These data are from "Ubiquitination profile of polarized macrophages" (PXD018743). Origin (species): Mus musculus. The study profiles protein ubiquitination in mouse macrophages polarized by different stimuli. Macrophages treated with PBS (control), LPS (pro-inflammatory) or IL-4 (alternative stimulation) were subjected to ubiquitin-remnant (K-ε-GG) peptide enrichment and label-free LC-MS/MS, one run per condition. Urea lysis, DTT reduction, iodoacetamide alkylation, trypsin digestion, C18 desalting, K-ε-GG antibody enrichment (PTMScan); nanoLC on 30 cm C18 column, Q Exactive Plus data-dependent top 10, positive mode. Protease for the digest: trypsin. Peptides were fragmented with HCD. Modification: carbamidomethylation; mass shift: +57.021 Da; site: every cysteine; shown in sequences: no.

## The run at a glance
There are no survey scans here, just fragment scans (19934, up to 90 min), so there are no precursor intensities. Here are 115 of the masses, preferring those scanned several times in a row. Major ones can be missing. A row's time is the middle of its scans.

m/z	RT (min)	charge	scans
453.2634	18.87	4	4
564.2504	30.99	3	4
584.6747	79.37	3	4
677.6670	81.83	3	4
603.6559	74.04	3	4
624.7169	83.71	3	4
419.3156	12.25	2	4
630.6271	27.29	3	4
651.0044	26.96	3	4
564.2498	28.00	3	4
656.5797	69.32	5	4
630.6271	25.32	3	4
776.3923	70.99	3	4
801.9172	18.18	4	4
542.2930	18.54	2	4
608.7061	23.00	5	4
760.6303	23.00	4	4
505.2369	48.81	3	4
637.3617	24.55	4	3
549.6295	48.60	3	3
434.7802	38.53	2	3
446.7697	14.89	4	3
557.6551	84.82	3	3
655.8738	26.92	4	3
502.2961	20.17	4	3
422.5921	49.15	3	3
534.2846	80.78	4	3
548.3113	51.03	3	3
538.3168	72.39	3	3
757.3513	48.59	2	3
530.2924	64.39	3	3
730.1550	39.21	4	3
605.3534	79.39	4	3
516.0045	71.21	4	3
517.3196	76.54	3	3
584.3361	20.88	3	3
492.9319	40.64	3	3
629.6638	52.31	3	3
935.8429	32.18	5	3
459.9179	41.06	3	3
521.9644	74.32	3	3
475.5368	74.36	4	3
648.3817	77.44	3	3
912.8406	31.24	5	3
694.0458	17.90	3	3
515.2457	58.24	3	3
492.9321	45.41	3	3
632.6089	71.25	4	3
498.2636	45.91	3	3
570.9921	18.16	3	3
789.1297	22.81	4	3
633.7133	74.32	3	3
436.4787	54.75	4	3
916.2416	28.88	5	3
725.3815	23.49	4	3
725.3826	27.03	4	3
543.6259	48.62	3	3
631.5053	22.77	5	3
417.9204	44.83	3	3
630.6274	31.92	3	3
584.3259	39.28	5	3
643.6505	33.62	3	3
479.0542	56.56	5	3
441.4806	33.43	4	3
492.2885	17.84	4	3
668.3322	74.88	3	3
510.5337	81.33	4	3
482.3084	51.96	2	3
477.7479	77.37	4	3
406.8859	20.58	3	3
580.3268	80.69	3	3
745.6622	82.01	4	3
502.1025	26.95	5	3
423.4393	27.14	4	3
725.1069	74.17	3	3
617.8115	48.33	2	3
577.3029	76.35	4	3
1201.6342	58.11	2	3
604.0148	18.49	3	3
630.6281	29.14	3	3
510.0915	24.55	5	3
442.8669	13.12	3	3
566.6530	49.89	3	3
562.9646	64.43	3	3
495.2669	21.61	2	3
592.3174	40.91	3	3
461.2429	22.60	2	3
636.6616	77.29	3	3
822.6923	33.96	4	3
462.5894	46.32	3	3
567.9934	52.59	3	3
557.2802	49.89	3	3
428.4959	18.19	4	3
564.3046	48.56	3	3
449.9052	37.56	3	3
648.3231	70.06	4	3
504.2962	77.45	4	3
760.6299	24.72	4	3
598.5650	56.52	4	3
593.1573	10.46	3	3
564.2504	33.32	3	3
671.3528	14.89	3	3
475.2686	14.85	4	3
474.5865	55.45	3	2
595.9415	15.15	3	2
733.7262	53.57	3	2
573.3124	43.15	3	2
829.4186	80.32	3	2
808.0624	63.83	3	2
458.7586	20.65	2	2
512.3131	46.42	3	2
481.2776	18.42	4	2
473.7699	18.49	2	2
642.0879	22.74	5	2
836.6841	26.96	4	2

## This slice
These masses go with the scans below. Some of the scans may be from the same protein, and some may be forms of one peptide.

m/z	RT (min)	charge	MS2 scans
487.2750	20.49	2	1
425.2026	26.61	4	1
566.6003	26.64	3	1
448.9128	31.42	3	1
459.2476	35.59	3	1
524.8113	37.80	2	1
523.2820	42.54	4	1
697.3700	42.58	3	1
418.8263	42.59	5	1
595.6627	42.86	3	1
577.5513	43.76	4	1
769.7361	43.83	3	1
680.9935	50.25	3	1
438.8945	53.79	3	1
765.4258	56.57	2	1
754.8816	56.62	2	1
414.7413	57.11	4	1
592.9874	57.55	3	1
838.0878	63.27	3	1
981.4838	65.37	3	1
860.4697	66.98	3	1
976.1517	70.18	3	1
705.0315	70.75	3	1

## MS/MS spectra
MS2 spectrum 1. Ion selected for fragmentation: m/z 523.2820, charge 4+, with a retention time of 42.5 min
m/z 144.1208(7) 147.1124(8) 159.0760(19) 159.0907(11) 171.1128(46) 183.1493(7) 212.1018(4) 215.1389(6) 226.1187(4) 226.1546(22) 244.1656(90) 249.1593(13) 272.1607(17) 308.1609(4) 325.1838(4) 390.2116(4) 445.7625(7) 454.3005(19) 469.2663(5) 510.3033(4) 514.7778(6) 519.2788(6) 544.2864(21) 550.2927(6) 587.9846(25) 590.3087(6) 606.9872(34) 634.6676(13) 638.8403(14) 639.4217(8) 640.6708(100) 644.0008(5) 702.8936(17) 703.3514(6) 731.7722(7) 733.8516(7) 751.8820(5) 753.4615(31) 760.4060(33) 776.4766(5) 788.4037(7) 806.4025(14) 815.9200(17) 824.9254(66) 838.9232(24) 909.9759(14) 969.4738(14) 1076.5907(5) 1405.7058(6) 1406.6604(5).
Sequences that fit:
1. GITGIEDKEAWHGK[+114.0429]PLPK (probable, 90%)
2. GITGIEDK[+114.0429]EAWHGKPLPK (unlikely, 5%)
The fragments leave the site open.
From: Transketolase (Tkt, P40142)
Annotation under the best match: y1 (147.1124), int. TG (159.0760), immonium W (159.0907), b2 (171.1128), int. IT (215.1389), y2-H2O (226.1546), y2 (244.1656), b3 (272.1607), y7^2 (445.7625), y4 (454.3005), int. GK[+114.0429]PL (510.3033), y13^3 (550.2927), y14^3 (587.9846), y15^3 (606.9872), y10^2 (638.8403), y16^3 (640.6708), y11^2 (702.8936), y12-NH3^2 (751.8820), y6 (753.4615), y12^2 (760.4060), y13-H2O^2 (815.9200), y13^2 (824.9254), y15^2 (909.9759), y8 (1076.5907)

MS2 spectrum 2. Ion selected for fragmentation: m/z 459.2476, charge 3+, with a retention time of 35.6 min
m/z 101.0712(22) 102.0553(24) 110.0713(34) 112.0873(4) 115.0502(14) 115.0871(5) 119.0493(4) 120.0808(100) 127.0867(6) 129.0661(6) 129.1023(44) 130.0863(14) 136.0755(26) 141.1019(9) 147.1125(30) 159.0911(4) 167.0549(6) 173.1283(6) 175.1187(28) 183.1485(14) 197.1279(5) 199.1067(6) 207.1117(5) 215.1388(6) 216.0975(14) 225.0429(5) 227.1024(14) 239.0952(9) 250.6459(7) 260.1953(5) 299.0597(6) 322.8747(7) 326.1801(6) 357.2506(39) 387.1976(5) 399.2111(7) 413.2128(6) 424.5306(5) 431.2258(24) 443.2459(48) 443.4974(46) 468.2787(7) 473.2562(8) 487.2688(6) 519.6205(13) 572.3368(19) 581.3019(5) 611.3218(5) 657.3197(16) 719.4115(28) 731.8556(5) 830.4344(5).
Sequences that fit:
1. K[+114.0429]TSPEFSQPLK (probable, 95%)
From: Thioredoxin-related transmembrane protein 1 (Tmx1, Q8VBT0)
Annotation: immonium Q (101.0712), immonium E (102.0553), immonium F (120.0808), y1-H2O (129.1023), y1-NH3 (130.0863), y1 (147.1125), b3-H2O^2 (207.1117), y2 (260.1953), b2-H2O (326.1801), y3 (357.2506), b3-H2O (413.2128), b3 (431.2258), y4-NH3 (468.2787), y8^2 (473.2562), y5 (572.3368), b5 (657.3197), y6 (719.4115), y7-H2O (830.4344)

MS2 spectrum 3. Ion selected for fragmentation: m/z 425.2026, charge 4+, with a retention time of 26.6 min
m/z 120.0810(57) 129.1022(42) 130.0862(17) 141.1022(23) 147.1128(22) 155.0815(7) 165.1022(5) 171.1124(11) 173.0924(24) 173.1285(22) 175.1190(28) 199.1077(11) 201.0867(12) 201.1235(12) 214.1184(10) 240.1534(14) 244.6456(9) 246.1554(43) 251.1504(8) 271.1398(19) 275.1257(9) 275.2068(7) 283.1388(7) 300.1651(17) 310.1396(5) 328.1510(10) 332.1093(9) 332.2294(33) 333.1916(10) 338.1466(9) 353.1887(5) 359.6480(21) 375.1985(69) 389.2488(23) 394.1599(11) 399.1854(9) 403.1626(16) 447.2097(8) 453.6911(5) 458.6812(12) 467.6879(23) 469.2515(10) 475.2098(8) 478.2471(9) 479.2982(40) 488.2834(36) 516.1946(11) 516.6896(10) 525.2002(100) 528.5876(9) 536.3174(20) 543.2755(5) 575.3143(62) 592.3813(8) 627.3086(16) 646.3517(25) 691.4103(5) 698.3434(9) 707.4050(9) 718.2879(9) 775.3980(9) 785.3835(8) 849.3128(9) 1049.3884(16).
Sequences that fit:
1. AEHHQDSEDLFK[+114.0429]K (confident, 99%)
From: SUN domain-containing protein 2 (Sun2, Q8BJS4)
Annotation: immonium F (120.0810), y1-H2O (129.1022), y1-NH3 (130.0862), y1 (147.1128), a2 (173.0924), b2 (201.0867), int. DSE (332.1093), b3 (338.1466), b6^2 (359.6480), y2 (389.2488), b7-H2O^2 (394.1599), b7^2 (403.1626), a4 (447.2097), b8-H2O^2 (458.6812), b8^2 (467.6879), b4 (475.2098), b9-H2O^2 (516.1946), b9-NH3^2 (516.6896), b9^2 (525.2002), y3 (536.3174), b6 (718.2879), b9 (1049.3884)

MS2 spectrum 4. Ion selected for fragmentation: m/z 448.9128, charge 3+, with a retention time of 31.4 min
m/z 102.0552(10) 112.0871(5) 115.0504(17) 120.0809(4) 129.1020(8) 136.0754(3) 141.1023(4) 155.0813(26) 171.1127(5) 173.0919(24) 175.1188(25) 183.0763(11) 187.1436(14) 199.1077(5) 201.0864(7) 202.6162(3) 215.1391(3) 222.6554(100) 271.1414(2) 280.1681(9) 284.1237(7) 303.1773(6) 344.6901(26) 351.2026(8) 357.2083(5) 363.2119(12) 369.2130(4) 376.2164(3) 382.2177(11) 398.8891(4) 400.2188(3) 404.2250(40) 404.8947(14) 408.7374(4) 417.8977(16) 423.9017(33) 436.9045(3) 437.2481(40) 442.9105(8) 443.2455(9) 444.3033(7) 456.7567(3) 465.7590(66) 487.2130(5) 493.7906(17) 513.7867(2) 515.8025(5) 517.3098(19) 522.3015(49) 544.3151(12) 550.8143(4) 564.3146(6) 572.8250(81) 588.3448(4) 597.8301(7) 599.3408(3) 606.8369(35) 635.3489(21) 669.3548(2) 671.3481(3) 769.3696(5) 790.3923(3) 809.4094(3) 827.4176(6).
Sequences that fit:
1. EATLK[+114.0429]EDLRR (confident, 99%)
From: SUN domain-containing protein 2 (Sun2, Q8BJS4)
Annotation: a1 (102.0552), immonium R-NH3 (112.0871), a2 (173.0919), y1 (175.1188), b2-H2O (183.0763), int. TL-CO (187.1436), b2 (201.0864), int. TL (215.1391), y3^2 (222.6554), y4^2 (280.1681), b3-H2O (284.1237), y5^2 (344.6901), y8^3 (382.2177), p-H2O^3 (442.9105), p-H2O^3 M+1 (443.2455), y3 (444.3033), y6-H2O^2 (456.7567), y6^2 (465.7590), int. K[+114.0429]ED (487.2130), y7-NH3^2 (513.7867), y7^2 (522.3015), y8-NH3^2 (564.3146), y8^2 (572.8250), y9-H2O^2 (599.3408), y5-NH3 (671.3481), b6-NH3 (769.3696)

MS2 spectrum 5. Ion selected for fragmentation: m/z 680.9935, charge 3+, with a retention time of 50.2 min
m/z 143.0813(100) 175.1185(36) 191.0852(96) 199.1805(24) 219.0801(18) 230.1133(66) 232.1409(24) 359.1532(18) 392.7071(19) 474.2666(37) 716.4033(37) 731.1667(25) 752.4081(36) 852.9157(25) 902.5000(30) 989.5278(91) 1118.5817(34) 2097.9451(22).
Sequences that fit:
1. SMTQEAFQESSVK[+114.0429]ELGR (confident, 99%)
From: SUN domain-containing protein 2 (Sun2, Q8BJS4)
Annotation: y1 (175.1185), a2 (191.0852), b2 (219.0801), int. TQ (230.1133), y2 (232.1409), int. TQE (359.1532), y4 (474.2666), y5 (716.4033), y14-NH3^2 (852.9157), y7 (902.5000), y8 (989.5278), y9 (1118.5817)

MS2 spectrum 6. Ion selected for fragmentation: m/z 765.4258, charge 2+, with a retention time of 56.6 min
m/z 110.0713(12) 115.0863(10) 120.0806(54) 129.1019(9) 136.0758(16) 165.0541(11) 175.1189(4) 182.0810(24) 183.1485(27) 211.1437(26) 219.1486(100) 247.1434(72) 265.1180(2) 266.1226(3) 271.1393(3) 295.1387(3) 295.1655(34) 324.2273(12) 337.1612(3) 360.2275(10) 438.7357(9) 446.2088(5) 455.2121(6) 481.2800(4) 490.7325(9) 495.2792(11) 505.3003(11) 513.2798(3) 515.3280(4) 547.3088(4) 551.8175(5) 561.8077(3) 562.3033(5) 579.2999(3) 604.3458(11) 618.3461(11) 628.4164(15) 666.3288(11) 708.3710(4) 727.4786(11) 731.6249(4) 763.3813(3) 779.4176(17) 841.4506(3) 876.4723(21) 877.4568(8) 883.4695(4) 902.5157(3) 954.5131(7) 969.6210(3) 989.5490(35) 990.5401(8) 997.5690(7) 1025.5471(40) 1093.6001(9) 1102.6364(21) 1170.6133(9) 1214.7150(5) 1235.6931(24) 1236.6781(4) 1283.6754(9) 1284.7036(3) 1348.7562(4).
Sequences that fit:
1. FVLSK[+114.0429]GHAAPILY (confident, 99%)
From: Transketolase (Tkt, P40142) (or a close relative)
Annotation: immonium H (110.0713), immonium F (120.0806), immonium Y (136.0758), y1 (182.0810), int. PI-CO (183.1485), int. PI (211.1437), a2 (219.1486), b2 (247.1434), int. GHA (266.1226), y2 (295.1655), int. PIL (324.2273), int. GHAA (337.1612), b3 (360.2275), y4 (505.3003), b9^2 (513.2798), b10^2 (561.8077), b11^2 (618.3461), y8 (841.4506), b7 (883.4695), b8 (954.5131), b9 (1025.5471), y10 (1170.6133), b11 (1235.6931), b12 (1348.7562)

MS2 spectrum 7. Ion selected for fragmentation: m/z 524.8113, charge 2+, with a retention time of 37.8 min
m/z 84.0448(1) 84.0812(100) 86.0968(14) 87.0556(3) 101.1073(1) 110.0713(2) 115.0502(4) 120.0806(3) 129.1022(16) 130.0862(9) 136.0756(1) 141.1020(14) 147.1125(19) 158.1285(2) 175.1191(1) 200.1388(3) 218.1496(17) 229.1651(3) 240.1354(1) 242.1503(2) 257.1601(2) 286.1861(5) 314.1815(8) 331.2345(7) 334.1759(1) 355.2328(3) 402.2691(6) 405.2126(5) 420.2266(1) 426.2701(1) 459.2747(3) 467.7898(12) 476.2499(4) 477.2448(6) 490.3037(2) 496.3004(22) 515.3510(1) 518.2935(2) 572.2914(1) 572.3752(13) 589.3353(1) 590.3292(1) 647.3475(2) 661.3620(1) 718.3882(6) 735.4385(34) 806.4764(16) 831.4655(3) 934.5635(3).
Sequences that fit:
1. K[+114.0429]AYGLALAK (confident, 99%)
From: Transketolase (Tkt, P40142)
Annotation: immonium K-NH3 (84.0812), immonium L/I (86.0968), immonium K (101.1073), y1-H2O (129.1022), y1-NH3 (130.0862), immonium Y (136.0756), y1 (147.1125), y2-H2O (200.1388), y2 (218.1496), int. GLA (242.1503), a2 (286.1861), b2 (314.1815), y3 (331.2345), int. YGL (334.1759), int. GLAL (355.2328), y4 (402.2691), int. AYGL (405.2126), b3 (477.2448), y5 (515.3510), y6 (572.3752), b5 (647.3475), b6 (718.3882), y7 (735.4385), y8 (806.4764), b7 (831.4655)

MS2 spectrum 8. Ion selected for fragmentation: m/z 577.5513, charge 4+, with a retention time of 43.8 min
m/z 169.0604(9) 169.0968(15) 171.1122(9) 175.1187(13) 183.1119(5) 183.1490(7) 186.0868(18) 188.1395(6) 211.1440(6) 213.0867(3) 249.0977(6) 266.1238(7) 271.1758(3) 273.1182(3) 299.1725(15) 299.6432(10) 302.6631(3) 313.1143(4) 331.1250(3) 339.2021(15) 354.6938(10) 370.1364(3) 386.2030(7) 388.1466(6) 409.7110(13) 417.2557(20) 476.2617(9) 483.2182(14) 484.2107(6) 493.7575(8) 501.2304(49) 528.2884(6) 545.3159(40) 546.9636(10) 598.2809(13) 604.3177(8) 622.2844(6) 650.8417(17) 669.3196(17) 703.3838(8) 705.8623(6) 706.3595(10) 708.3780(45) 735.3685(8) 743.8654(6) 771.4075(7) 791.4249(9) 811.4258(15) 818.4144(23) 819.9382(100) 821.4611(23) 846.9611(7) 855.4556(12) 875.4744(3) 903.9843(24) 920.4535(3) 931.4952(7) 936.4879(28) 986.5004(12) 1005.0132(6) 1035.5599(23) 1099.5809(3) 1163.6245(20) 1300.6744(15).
Sequences that fit:
1. LGQSDPAPLQHQVDIYQK[+114.0429]R (confident, 99%)
From: Transketolase (Tkt, P40142)
Annotation: int. PA (169.0968), b2 (171.1122), y1 (175.1187), int. PL-CO (183.1490), int. GQ (186.0868), int. PL (211.1440), int. DP (213.0867), int. QH (266.1238), a3 (271.1758), int. GQS (273.1182), b3 (299.1725), int. QSD-H2O (313.1143), int. QSD (331.1250), int. PLQ (339.2021), y4^2 (354.6938), b4 (386.2030), int. GQSD (388.1466), y2 (417.2557), int. PLQH (476.2617), b5-H2O (483.2182), b5 (501.2304), y3-NH3 (528.2884), y3 (545.3159), y12^3 (546.9636), b6 (598.2809), int. PLQHQ (604.3177), y9^2 (650.8417), b7 (669.3196), int. PLQHQV (703.3838), y10-H2O^2 (705.8623), y10-NH3^2 (706.3595), y4 (708.3780), b14^2 (743.8654), y11^2 (771.4075), y12-NH3^2 (811.4258), y12^2 (819.9382), y5 (821.4611), y13^2 (855.4556), y14^2 (903.9843), y6 (936.4879), y16^2 (1005.0132), y7 (1035.5599), y8 (1163.6245), y9 (1300.6744)

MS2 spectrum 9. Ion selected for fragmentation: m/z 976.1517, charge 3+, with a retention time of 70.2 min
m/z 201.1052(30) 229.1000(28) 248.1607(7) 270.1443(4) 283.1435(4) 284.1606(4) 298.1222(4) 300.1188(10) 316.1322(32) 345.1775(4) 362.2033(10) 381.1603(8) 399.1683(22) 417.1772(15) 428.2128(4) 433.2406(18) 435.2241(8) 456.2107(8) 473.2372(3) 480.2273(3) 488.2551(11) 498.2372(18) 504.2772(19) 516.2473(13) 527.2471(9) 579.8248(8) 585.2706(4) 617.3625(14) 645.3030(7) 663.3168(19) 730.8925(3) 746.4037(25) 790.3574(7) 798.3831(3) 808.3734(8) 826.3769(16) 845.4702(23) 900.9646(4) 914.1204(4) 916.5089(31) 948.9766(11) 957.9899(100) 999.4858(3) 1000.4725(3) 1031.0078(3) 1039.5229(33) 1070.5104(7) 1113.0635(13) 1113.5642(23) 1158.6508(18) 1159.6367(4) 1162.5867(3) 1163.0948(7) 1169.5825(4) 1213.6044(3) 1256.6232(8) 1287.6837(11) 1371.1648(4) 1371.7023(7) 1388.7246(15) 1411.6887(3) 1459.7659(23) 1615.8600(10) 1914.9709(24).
Sequences that fit:
1. SVPMSTVFYPSDGVATEK[+114.0429]AVELAANTK (probable, 95%)
From: Transketolase (Tkt, P40142)
Annotation: int. PM-CO (201.1052), int. PM (229.1000), y2 (248.1607), b3 (284.1606), int. PMS-H2O (298.1222), int. PSD (300.1188), int. PMS (316.1322), y3-NH3 (345.1775), y3 (362.2033), int. PMST (417.1772), y4 (433.2406), int. STVF (435.2241), int. PSDGV (456.2107), int. TEK[+114.0429] (473.2372), y5 (504.2772), int. PMSTV (516.2473), int. PSDGVA (527.2471), y10^2 (579.8248), b6-H2O (585.2706), y6 (617.3625), int. PMSTVF (663.3168), y7 (746.4037), y8 (845.4702), y25^3 (914.1204), y9 (916.5089), y18-H2O^2 (948.9766), y18^2 (957.9899), y19-NH3^2 (1031.0078), y19^2 (1039.5229), y20^2 (1113.0635), y20^2 M+1 (1113.5642), y10 (1158.6508), y21^2 (1162.5867), y21^2 M+1 (1163.0948), y23^2 (1256.6232), y11 (1287.6837), y12-NH3 (1371.7023), y12 (1388.7246), y26-NH3^2 (1411.6887), y13 (1459.7659), y15 (1615.8600), y18 (1914.9709)

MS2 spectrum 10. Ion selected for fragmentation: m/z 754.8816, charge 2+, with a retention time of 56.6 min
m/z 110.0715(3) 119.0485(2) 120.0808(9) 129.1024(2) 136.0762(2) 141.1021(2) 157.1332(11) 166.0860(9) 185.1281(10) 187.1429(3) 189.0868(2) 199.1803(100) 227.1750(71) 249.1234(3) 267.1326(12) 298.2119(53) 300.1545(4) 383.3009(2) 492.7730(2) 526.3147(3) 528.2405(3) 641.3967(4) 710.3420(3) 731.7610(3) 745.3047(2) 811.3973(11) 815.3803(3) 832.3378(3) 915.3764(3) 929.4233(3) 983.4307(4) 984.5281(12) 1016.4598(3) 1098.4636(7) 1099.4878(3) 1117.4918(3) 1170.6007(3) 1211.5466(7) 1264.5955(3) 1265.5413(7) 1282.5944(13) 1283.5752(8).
Sequences that fit:
1. IIALDGDTK[+114.0429]NSTF (confident, 99%)
From: Transketolase (Tkt, P40142)
Annotation: immonium F (120.0808), int. IA-CO (157.1332), y1 (166.0860), int. IA (185.1281), int. ST (189.0868), a2 (199.1803), b2 (227.1750), y2-H2O (249.1234), y2 (267.1326), b3 (298.2119), int. ALD (300.1545), b5 (526.3147), y5 (710.3420), y6 (811.3973), y8 (983.4307), y9 (1098.4636), y10 (1211.5466), y11-H2O (1264.5955), y11-NH3 (1265.5413), y11 (1282.5944)

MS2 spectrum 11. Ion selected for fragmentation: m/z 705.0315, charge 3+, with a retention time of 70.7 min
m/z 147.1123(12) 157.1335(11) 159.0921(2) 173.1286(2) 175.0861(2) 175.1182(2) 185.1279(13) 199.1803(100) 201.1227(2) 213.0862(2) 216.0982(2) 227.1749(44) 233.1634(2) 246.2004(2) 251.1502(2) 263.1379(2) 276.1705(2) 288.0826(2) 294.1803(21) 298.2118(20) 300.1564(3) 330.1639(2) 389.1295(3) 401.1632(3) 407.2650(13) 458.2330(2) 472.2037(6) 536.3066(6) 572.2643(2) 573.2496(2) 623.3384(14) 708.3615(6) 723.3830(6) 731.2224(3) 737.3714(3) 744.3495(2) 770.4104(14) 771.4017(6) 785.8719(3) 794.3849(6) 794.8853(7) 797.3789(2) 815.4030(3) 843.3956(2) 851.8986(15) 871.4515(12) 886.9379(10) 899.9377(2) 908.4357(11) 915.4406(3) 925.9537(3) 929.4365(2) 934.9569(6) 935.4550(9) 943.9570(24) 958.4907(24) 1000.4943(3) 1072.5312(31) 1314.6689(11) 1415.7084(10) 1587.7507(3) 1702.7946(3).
Compared with scan 10, this peptide measures about 604.32 Da heavier. The peaks in common include scan 10's b2 and b3. Moved by the same mass: scan 10's y1 to 770.4104 (y6 here), y2 to 871.4515 (y7 here), y5 to 1314.6689 (y10 here), y6 to 1415.7084 (y11 here), y8 to 1587.7507 (y13 here).
Sequences that fit:
1. IIALDGDTK[+114.0429]NSTFSELFK (confident, 99%)
From: Transketolase (Tkt, P40142)
Annotation: y1 (147.1123), int. IA-CO (157.1335), int. IA (185.1279), a2 (199.1803), b2 (227.1749), y2-H2O (276.1705), int. DGD (288.0826), y2 (294.1803), b3 (298.2118), int. ALD (300.1564), int. SEL (330.1639), int. DGDT (389.1295), int. LDGD (401.1632), y3 (407.2650), int. TK[+114.0429]N (458.2330), y4 (536.3066), y5 (623.3384), y11^2 (708.3615), b13-NH3^2 (737.3714), y6 (770.4104), y13-NH3^2 (785.8719), y13^2 (794.3849), y13^2 M+1 (794.8853), y14^2 (851.8986), y7 (871.4515), y15^2 (908.4357), y16-H2O^2 (934.9569), y16-NH3^2 (935.4550), y16^2 (943.9570), y8 (958.4907), y17^2 (1000.4943), y9 (1072.5312), y10 (1314.6689), y11 (1415.7084), y13 (1587.7507), y14 (1702.7946)

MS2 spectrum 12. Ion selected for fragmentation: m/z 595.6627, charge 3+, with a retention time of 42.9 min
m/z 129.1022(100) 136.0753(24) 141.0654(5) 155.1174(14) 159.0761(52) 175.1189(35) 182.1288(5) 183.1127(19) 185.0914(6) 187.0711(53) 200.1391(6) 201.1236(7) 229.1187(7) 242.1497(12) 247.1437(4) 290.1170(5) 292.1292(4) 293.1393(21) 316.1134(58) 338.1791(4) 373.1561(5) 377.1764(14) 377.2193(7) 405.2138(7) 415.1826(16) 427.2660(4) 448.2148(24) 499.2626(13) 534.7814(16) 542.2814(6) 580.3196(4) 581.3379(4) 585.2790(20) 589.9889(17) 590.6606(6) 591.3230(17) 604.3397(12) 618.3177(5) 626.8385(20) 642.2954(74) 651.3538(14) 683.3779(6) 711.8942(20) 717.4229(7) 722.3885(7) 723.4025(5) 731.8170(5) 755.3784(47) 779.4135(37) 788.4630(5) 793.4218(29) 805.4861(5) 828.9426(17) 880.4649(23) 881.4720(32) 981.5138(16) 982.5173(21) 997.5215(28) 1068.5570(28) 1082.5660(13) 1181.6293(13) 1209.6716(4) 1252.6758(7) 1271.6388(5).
Sequences that fit:
1. KAYGLALAK[+114.0429]LGHASDR (confident, 99%)
From: Transketolase (Tkt, P40142)
Annotation: immonium Y (136.0753), int. AS-H2O (141.0654), int. AS (159.0761), y1 (175.1189), b2-H2O (182.1288), b2-NH3 (183.1127), b2 (200.1391), int. GLA (242.1497), int. AYG (292.1292), y5^2 (293.1393), y3 (377.1764), int. AYGL (405.2138), int. LAK[+114.0429] (427.2660), y4 (448.2148), y8^2 (499.2626), y9^2 (534.7814), y5 (585.2790), p-NH3^3 (589.9889), y10^2 (591.3230), b6 (604.3397), y11-NH3^2 (618.3177), y11^2 (626.8385), y6 (642.2954), y12^2 (683.3779), y13^2 (711.8942), b7 (717.4229), y7 (755.3784), b8 (788.4630), y14^2 (793.4218), y15^2 (828.9426), y8 (997.5215), y9 (1068.5570), y10 (1181.6293), y11 (1252.6758)

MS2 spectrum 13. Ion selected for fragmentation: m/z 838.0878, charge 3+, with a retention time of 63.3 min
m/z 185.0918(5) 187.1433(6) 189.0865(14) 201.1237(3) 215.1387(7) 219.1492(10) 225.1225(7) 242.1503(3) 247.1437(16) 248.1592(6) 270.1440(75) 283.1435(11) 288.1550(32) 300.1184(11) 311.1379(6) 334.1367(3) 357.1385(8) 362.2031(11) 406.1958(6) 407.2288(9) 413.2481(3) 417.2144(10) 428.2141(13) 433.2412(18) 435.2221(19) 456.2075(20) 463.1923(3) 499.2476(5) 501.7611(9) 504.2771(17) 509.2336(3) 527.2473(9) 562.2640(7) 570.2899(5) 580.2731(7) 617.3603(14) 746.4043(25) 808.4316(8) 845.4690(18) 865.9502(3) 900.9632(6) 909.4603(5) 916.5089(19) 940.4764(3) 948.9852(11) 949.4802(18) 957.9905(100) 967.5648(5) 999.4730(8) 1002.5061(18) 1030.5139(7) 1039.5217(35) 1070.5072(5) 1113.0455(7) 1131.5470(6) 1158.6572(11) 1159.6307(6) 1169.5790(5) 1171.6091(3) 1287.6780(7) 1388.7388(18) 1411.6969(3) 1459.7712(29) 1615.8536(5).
Against scan 9, the neutral mass is about 414.19 Da lighter. Recurring here: scan 9's y10, y11, y12, y13, y15, y18^2, y19^2 and y20^2.
Sequences that fit:
1. STVFYPSDGVATEK[+114.0429]AVELAANTK (confident, 99%)
From: Transketolase (Tkt, P40142)
Annotation: int. PS (185.0918), b2 (189.0865), int. TV (201.1237), int. VF-CO (219.1492), int. VF (247.1437), y2 (248.1592), b3-H2O (270.1440), int. FY-CO (283.1435), b3 (288.1550), int. PSD (300.1184), int. FY (311.1379), int. PSDG (357.1385), y3 (362.2031), a4 (407.2288), int. K[+114.0429]AV (413.2481), b4-H2O (417.2144), y4 (433.2412), b4 (435.2221), int. PSDGV (456.2075), y5 (504.2771), int. PSDGVA (527.2473), b5-H2O (580.2731), y6 (617.3603), y7 (746.4043), y15^2 (808.4316), y8 (845.4690), y16^2 (865.9502), y17-NH3^2 (900.9632), y17^2 (909.4603), y9 (916.5089), y18-H2O^2 (948.9852), y18-NH3^2 (949.4802), y18^2 (957.9905), y19-H2O^2 (1030.5139), y19^2 (1039.5217), y20^2 (1113.0455), y10 (1158.6572), y11 (1287.6780), y12 (1388.7388), y13 (1459.7712), y15 (1615.8536)

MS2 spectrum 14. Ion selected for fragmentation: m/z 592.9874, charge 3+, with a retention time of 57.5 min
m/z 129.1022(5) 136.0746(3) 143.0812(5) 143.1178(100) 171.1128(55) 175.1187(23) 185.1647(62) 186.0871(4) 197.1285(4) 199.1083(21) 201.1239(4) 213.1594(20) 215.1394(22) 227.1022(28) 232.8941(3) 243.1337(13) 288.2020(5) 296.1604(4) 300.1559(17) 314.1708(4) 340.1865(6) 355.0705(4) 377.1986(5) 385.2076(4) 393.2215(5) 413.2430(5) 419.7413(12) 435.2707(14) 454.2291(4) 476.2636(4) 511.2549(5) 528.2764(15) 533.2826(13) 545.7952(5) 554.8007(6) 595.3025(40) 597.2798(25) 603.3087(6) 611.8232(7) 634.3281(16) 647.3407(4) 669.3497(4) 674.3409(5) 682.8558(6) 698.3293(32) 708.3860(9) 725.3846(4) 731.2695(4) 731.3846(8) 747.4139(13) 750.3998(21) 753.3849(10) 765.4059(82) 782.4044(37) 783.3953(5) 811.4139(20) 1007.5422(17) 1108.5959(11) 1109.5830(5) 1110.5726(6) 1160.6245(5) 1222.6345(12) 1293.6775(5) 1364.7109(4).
Sequences that fit:
1. AVELAANTK[+114.0429]GICFIR (confident, 99%)
From: Transketolase (Tkt, P40142)
Annotation: int. AA (143.0812), a2 (143.1178), b2 (171.1128), y1 (175.1187), int. AN (186.0871), int. EL-CO (215.1394), int. EL (243.1337), y2 (288.2020), int. ELA-H2O (296.1604), b3 (300.1559), int. ELA (314.1708), int. ELAA (385.2076), b4 (413.2430), y3 (435.2707), y8-H2O^2 (545.7952), y8^2 (554.8007), y4 (595.3025), y9-NH3^2 (603.3087), y9^2 (611.8232), y10^2 (647.3407), b7 (669.3497), y11-NH3^2 (674.3409), y11^2 (682.8558), y5 (708.3860), b8-NH3 (753.3849), y6 (765.4059), y7 (1007.5422), y8 (1108.5959), y9 (1222.6345), y10 (1293.6775), y11 (1364.7109)

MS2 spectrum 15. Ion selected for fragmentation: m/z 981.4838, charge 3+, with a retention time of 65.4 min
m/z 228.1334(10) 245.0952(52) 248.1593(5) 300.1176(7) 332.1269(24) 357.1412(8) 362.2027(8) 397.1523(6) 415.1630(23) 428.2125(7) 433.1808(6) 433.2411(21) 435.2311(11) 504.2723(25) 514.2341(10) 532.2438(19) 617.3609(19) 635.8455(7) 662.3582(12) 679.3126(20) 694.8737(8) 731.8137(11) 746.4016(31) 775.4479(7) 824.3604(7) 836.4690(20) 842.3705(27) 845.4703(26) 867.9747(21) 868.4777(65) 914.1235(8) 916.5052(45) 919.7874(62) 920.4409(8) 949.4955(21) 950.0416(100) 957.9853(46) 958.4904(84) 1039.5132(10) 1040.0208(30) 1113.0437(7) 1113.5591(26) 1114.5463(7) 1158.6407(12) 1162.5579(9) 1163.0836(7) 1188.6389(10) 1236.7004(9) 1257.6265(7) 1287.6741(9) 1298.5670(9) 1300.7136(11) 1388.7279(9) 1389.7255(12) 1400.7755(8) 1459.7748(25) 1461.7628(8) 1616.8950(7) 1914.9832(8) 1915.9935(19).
Against scan 9, the neutral mass is about 16.00 Da heavier. The peaks in common include scan 9's y10, y11, y12, y13, y18, y18^2, y19^2 and y20^2.
Sequences that fit:
1. SVPM[+15.9949]STVFYPSDGVATEK[+114.0429]AVELAANTK (confident, 98%)
From: Transketolase (Tkt, P40142)
Annotation: int. GVA (228.1334), y2 (248.1593), int. PSD (300.1176), int. PM[+15.9949]S (332.1269), int. PSDG (357.1412), y3 (362.2027), y4 (433.2411), y5 (504.2723), int. PM[+15.9949]STV (532.2438), y6 (617.3609), y11-NH3^2 (635.8455), int. PM[+15.9949]STVF (679.3126), y12^2 (694.8737), y7 (746.4016), y8 (845.4703), y9 (916.5052), y18^2 (957.9853), y18^2 M+1 (958.4904), y19^2 (1039.5132), y20^2 (1113.0437), y10 (1158.6407), y11 (1287.6741), y12 (1388.7279), y12 M+1 (1389.7255), y13 (1459.7748), y18 (1914.9832)

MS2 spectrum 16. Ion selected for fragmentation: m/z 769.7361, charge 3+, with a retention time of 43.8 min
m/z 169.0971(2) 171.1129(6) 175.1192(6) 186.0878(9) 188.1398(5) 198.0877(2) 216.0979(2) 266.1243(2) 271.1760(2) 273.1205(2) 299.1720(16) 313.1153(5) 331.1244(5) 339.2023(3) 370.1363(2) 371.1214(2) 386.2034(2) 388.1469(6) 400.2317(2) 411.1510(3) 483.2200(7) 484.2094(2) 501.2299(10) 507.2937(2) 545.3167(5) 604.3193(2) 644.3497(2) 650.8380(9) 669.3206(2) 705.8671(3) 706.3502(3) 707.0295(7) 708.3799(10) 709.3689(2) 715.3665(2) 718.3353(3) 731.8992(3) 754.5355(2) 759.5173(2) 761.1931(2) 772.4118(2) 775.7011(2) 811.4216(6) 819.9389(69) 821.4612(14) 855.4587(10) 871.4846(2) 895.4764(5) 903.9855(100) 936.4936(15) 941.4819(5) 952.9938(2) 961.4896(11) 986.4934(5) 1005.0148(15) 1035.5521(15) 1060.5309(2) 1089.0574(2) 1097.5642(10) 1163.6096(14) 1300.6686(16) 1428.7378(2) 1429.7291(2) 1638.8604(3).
The same neutral mass as scan 8, at another charge and at about the same time. Recurring here: scan 8's y7, y8, y9, y9^2, y12^2, y13^2, y14^2 and y16^2.
Sequences that fit:
1. LGQSDPAPLQHQVDIYQK[+114.0429]R (confident, 99%)
From: Transketolase (Tkt, P40142)
Annotation: int. PA (169.0971), b2 (171.1129), y1 (175.1192), int. GQ (186.0878), int. QS-H2O (198.0877), int. QS (216.0979), int. QH (266.1243), a3 (271.1760), int. GQS (273.1205), b3 (299.1720), int. QSD-H2O (313.1153), int. QSD (331.1244), int. PLQ (339.2023), b4 (386.2034), int. GQSD (388.1469), y2-NH3 (400.2317), b5-H2O (483.2200), b5-NH3 (484.2094), b5 (501.2299), int. PAPLQ (507.2937), y3 (545.3167), int. PLQHQ (604.3193), int. PAPLQH (644.3497), y9^2 (650.8380), b7 (669.3206), y10-H2O^2 (705.8671), y10-NH3^2 (706.3502), y4 (708.3799), y12-NH3^2 (811.4216), y12^2 (819.9389), y5 (821.4612), y13^2 (855.4587), y14-NH3^2 (895.4764), y14^2 (903.9855), y6 (936.4936), y15-NH3^2 (952.9938), y15^2 (961.4896), y16^2 (1005.0148), y7 (1035.5521), y17-NH3^2 (1060.5309), y18^2 (1097.5642), y8 (1163.6096), y9 (1300.6686), y10 (1428.7378), y10 M+1 (1429.7291), y12 (1638.8604)

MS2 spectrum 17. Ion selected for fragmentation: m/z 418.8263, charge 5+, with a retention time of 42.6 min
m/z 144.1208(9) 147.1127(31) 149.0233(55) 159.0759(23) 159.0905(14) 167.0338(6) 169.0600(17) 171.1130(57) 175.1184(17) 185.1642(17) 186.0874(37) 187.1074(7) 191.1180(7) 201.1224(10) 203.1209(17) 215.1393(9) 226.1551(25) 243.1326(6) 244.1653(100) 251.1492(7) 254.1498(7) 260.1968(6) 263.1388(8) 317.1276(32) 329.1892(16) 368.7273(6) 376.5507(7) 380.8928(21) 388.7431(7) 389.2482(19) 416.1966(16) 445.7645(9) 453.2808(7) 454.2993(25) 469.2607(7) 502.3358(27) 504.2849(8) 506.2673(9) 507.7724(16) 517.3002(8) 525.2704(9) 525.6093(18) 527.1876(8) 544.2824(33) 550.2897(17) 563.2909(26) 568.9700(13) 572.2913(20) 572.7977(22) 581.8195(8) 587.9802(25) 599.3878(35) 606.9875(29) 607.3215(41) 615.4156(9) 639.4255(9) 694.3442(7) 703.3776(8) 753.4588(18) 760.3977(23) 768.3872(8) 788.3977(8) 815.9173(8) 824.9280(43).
Same neutral mass as scan 1, at another charge and at about the same time. A modification may sit on another residue here, which would move the fragments between the two sites. Recurring here: scan 1's y1, y2, y4, y12^2, y13^2, y13^3, y14^3 and y15^3.
Sequences that fit:
1. GITGIEDK[+114.0429]EAWHGKPLPK (probable, 95%)
From: Transketolase (Tkt, P40142)
Annotation: y1 (147.1127), immonium W (159.0905), b2 (171.1130), y2-H2O (226.1551), y2 (244.1653), b3-H2O (254.1498), y7^2 (388.7431), y4 (454.2993), y9^2 (517.3002), y13^3 (550.2897), y10^2 (581.8195), y14^3 (587.9802), y15^3 (606.9875), y15^3 M+1 (607.3215), y6 (639.4255), y12^2 (760.3977), y13-H2O^2 (815.9173), y13^2 (824.9280)

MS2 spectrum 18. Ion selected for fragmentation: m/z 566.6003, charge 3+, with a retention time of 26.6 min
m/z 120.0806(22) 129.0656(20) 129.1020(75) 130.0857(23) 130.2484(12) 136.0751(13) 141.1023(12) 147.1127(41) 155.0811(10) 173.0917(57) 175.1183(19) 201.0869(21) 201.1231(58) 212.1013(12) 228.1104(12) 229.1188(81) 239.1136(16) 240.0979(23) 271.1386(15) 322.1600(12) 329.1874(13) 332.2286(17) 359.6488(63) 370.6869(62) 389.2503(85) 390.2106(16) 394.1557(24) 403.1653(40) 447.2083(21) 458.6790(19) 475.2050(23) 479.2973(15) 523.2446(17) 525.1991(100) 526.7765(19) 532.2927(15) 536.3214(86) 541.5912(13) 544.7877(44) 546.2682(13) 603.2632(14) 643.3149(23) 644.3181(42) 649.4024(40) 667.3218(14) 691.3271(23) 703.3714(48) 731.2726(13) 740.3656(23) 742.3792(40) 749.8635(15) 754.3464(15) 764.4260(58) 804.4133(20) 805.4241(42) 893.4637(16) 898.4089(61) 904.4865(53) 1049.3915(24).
The same neutral mass as scan 3, in a different charge state and at about the same time. The peaks in common include that scan's b4, b6^2, b7^2, b9, b9^2, y1, y2 and y3.
Sequences that fit:
1. AEHHQDSEDLFK[+114.0429]K (confident, 99%)
From: SUN domain-containing protein 2 (Sun2, Q8BJS4)
Annotation: immonium F (120.0806), y1-H2O (129.1020), y1-NH3 (130.0857), y1 (147.1127), a2 (173.0917), b2 (201.0869), int. DL-CO (201.1231), int. DL (229.1188), b6^2 (359.6488), y2 (389.2503), int. FK[+114.0429] (390.2106), b7-H2O^2 (394.1557), b7^2 (403.1653), a4 (447.2083), b8-H2O^2 (458.6790), b4 (475.2050), b9^2 (525.1991), y3 (536.3214), b5 (603.2632), y4 (649.4024), y5 (764.4260), y6 (893.4637), b9 (1049.3915)

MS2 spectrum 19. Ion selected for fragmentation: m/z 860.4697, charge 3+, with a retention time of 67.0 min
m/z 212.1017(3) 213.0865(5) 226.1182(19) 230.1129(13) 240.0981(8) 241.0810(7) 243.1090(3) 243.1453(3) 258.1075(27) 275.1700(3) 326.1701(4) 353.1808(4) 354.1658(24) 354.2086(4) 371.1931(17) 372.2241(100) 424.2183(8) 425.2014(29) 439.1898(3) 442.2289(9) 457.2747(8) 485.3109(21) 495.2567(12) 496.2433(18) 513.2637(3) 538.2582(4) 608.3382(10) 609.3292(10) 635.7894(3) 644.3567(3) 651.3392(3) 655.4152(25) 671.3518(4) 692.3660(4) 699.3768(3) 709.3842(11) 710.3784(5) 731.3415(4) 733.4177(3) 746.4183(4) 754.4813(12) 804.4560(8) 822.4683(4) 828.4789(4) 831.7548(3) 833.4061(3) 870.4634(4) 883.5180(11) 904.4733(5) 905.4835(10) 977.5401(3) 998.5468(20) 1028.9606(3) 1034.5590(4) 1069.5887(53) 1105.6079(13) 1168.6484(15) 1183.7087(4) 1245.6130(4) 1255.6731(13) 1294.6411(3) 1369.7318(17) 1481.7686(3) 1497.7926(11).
Sequences that fit:
1. QELAALTLK[+114.0429]QNSVADEVGLLPQK (confident, 99%)
From: SUN domain-containing protein 2 (Sun2, Q8BJS4)
Annotation: int. PQ (226.1182), a2 (230.1129), b2-H2O (240.0981), b2-NH3 (241.0810), int. QN (243.1090), b2 (258.1075), y2 (275.1700), b3-H2O (353.1808), b3-NH3 (354.1658), b3 (371.1931), y3 (372.2241), b4-H2O (424.2183), b4-NH3 (425.2014), b4 (442.2289), int. TLK[+114.0429] (457.2747), y4 (485.3109), b5-H2O (495.2567), b5-NH3 (496.2433), b5 (513.2637), b6-H2O (608.3382), b6-NH3 (609.3292), y6 (655.4152), b7-H2O (709.3842), b7-NH3 (710.3784), y7 (754.4813), b8-H2O (822.4683), y15^2 (870.4634), y8 (883.5180), b16-H2O^2 (904.4733), y17^2 (977.5401), y9 (998.5468), y10 (1069.5887), y11 (1168.6484), y12 (1255.6731), y13 (1369.7318), y14 (1497.7926)

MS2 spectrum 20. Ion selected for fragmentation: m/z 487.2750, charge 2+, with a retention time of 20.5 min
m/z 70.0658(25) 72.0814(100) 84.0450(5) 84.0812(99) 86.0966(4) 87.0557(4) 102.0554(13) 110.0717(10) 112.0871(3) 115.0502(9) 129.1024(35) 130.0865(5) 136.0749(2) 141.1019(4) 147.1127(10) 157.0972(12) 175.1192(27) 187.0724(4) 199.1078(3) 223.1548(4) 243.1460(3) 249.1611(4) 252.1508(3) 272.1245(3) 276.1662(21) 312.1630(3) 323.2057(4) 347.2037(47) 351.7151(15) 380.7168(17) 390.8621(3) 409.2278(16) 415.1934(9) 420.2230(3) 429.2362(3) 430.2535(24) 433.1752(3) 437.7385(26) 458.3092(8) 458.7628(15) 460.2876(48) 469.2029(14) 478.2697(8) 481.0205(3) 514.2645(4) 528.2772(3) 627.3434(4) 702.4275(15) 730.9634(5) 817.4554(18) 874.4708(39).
Sequences that fit:
1. VGDK[+114.0429]IATR (confident, 99%)
From: Transketolase (Tkt, P40142)
Annotation: immonium V (72.0814), immonium L/I (86.0966), immonium R-NH3 (112.0871), a2 (129.1024), b2 (157.0972), y1 (175.1192), b3 (272.1245), y2 (276.1662), y3 (347.2037), y5^2 (351.7151), y6^2 (409.2278), int. GDK[+114.0429] (415.1934), y7^2 (437.7385), y4 (460.2876), p-H2O^2 (478.2697), b4 (514.2645), int. GDK[+114.0429]I (528.2772), b5 (627.3434), y5 (702.4275), y6 (817.4554), y7 (874.4708)

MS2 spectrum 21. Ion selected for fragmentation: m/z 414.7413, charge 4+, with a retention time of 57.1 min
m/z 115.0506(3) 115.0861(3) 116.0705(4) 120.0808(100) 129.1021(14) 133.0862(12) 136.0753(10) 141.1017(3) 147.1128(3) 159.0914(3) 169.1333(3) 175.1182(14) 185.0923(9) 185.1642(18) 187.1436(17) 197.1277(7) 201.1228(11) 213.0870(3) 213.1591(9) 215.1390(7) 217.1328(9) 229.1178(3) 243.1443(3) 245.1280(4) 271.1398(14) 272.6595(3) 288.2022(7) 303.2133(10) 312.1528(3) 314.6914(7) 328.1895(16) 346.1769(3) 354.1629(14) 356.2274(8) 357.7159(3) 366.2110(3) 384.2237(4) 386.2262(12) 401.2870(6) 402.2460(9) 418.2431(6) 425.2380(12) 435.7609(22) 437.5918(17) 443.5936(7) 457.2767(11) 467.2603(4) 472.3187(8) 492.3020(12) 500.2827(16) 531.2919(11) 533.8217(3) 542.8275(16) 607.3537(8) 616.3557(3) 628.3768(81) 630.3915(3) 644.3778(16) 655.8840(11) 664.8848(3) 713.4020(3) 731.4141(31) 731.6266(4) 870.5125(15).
Sequences that fit:
1. VLDPFTIK[+114.0429]PLDRK (confident, 99%)
From: Transketolase (Tkt, P40142)
Annotation: immonium F (120.0808), y1-H2O (129.1021), y1 (147.1128), int. DP-CO (185.0923), a2 (185.1642), int. TI-CO (187.1436), int. TI-H2O (197.1277), int. LD-CO (201.1228), int. DP (213.0870), b2 (213.1591), int. TI (215.1390), int. PF-CO (217.1328), int. LD (229.1178), int. PF (245.1280), y2 (303.2133), y5^2 (314.6914), b3 (328.1895), int. PFT (346.1769), int. IK[+114.0429] (356.2274), y3 (418.2431), b4 (425.2380), y6^2 (435.7609), y10^3 (443.5936), int. TIK[+114.0429] (457.2767), y7^2 (492.3020), y8-H2O^2 (533.8217), y8^2 (542.8275), y9-H2O^2 (607.3537), y9^2 (616.3557), y5 (628.3768), y10-H2O^2 (655.8840), y10^2 (664.8848), y6 (870.5125)

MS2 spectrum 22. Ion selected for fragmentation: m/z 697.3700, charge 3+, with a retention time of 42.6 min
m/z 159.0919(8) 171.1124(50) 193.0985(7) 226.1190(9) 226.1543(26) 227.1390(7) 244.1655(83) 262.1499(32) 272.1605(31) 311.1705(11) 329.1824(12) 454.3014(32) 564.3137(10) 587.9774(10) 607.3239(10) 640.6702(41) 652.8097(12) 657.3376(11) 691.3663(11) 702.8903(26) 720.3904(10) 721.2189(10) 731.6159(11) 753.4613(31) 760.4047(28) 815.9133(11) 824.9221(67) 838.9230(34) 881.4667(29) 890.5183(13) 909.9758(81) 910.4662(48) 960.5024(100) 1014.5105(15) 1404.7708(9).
The same neutral mass as scan 17, in a different charge state and at about the same time. A modification may sit on another residue here, which would move the fragments between the two sites. The peaks in common include scan 17's b2, y2, y4, y12^2 and y13^2.
Sequences that fit:
1. GITGIEDKEAWHGK[+114.0429]PLPK (confident, 99%)
From: Transketolase (Tkt, P40142)
Annotation: immonium W (159.0919), b2 (171.1124), y2-H2O (226.1543), y2-NH3 (227.1390), y2 (244.1655), b3 (272.1605), b4-H2O (311.1705), b4 (329.1824), y4 (454.3014), y16^3 (640.6702), p-H2O^3 (691.3663), y11^2 (702.8903), y6 (753.4613), y12^2 (760.4047), y13-H2O^2 (815.9133), y13^2 (824.9221), y14^2 (881.4667), y7 (890.5183), y15^2 (909.9758), y16^2 (960.5024), b10 (1014.5105), y11 (1404.7708)

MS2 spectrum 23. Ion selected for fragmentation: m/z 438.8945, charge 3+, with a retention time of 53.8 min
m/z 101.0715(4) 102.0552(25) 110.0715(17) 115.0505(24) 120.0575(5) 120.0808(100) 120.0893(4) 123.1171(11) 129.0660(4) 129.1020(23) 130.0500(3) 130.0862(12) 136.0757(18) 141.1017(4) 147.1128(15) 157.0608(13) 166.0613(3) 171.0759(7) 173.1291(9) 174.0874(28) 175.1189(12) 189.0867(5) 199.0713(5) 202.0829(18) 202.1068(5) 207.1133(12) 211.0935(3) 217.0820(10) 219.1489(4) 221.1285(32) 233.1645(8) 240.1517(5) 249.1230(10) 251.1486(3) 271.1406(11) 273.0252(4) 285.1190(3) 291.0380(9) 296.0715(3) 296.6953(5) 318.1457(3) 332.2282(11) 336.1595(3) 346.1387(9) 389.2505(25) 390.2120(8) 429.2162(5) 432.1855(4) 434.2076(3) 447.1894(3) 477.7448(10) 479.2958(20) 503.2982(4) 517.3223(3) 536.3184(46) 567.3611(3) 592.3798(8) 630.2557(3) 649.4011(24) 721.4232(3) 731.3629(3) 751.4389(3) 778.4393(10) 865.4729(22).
Sequences that fit:
1. NSTFSELFK[+114.0429]K (confident, 99%)
From: Transketolase (Tkt, P40142)
Annotation: immonium E (102.0552), immonium F (120.0808), y1-H2O (129.1020), y1-NH3 (130.0862), y1 (147.1128), int. ST-H2O (171.0759), a2 (174.0874), int. ST (189.0867), int. SE-H2O (199.0713), b2 (202.0829), int. SE (217.0820), int. TF-CO (221.1285), int. TF (249.1230), b3-H2O (285.1190), y2 (389.2505), int. FK[+114.0429] (390.2120), b4-H2O (432.1855), int. LFK[+114.0429] (503.2982), y3 (536.3184), y4 (649.4011), y5 (778.4393), y6 (865.4729)

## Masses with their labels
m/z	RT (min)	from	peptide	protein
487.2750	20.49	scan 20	VGDK[+114.0429]IATR	Tkt
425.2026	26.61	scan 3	AEHHQDSEDLFK[+114.0429]K	Sun2
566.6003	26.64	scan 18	AEHHQDSEDLFK[+114.0429]K	Sun2
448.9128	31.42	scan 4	EATLK[+114.0429]EDLRR	Sun2
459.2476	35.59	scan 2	K[+114.0429]TSPEFSQPLK	Tmx1
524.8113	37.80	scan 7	K[+114.0429]AYGLALAK	Tkt
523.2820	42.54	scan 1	GITGIEDKEAWHGK[+114.0429]PLPK (site uncertain)	Tkt
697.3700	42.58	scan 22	GITGIEDKEAWHGK[+114.0429]PLPK	Tkt
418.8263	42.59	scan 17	GITGIEDK[+114.0429]EAWHGKPLPK	Tkt
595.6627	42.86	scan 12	KAYGLALAK[+114.0429]LGHASDR	Tkt
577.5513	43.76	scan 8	LGQSDPAPLQHQVDIYQK[+114.0429]R	Tkt
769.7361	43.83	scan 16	LGQSDPAPLQHQVDIYQK[+114.0429]R	Tkt
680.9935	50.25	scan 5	SMTQEAFQESSVK[+114.0429]ELGR	Sun2
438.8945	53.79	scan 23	NSTFSELFK[+114.0429]K	Tkt
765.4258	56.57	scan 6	FVLSK[+114.0429]GHAAPILY	Tkt (or a close relative)
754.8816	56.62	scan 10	IIALDGDTK[+114.0429]NSTF	Tkt
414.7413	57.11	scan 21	VLDPFTIK[+114.0429]PLDRK	Tkt
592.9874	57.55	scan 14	AVELAANTK[+114.0429]GICFIR	Tkt
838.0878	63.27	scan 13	STVFYPSDGVATEK[+114.0429]AVELAANTK	Tkt
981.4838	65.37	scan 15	SVPM[+15.9949]STVFYPSDGVATEK[+114.0429]AVELAANTK	Tkt
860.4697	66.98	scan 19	QELAALTLK[+114.0429]QNSVADEVGLLPQK	Sun2
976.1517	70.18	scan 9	SVPMSTVFYPSDGVATEK[+114.0429]AVELAANTK	Tkt
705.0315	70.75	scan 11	IIALDGDTK[+114.0429]NSTFSELFK	Tkt

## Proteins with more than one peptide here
- Scans 1, 6, 7, 8, 9, 10, 11, 12, 13, 14, 15, 16, 17, 20, 21, 22 and 23: 13 peptides of Transketolase (Tkt, P40142). These scans cover residues 71-83, 187-205, 247-264, 311-353, 439-471 and 531-543 of its 623 residues. 1 of the peptides could also come from a close relative.
- Scans 3, 4, 5, 18 and 19: 4 peptides of SUN domain-containing protein 2 (Sun2, Q8BJS4). These scans cover residues 354-363, 378-390, 411-427 and 437-459 of its 731 residues.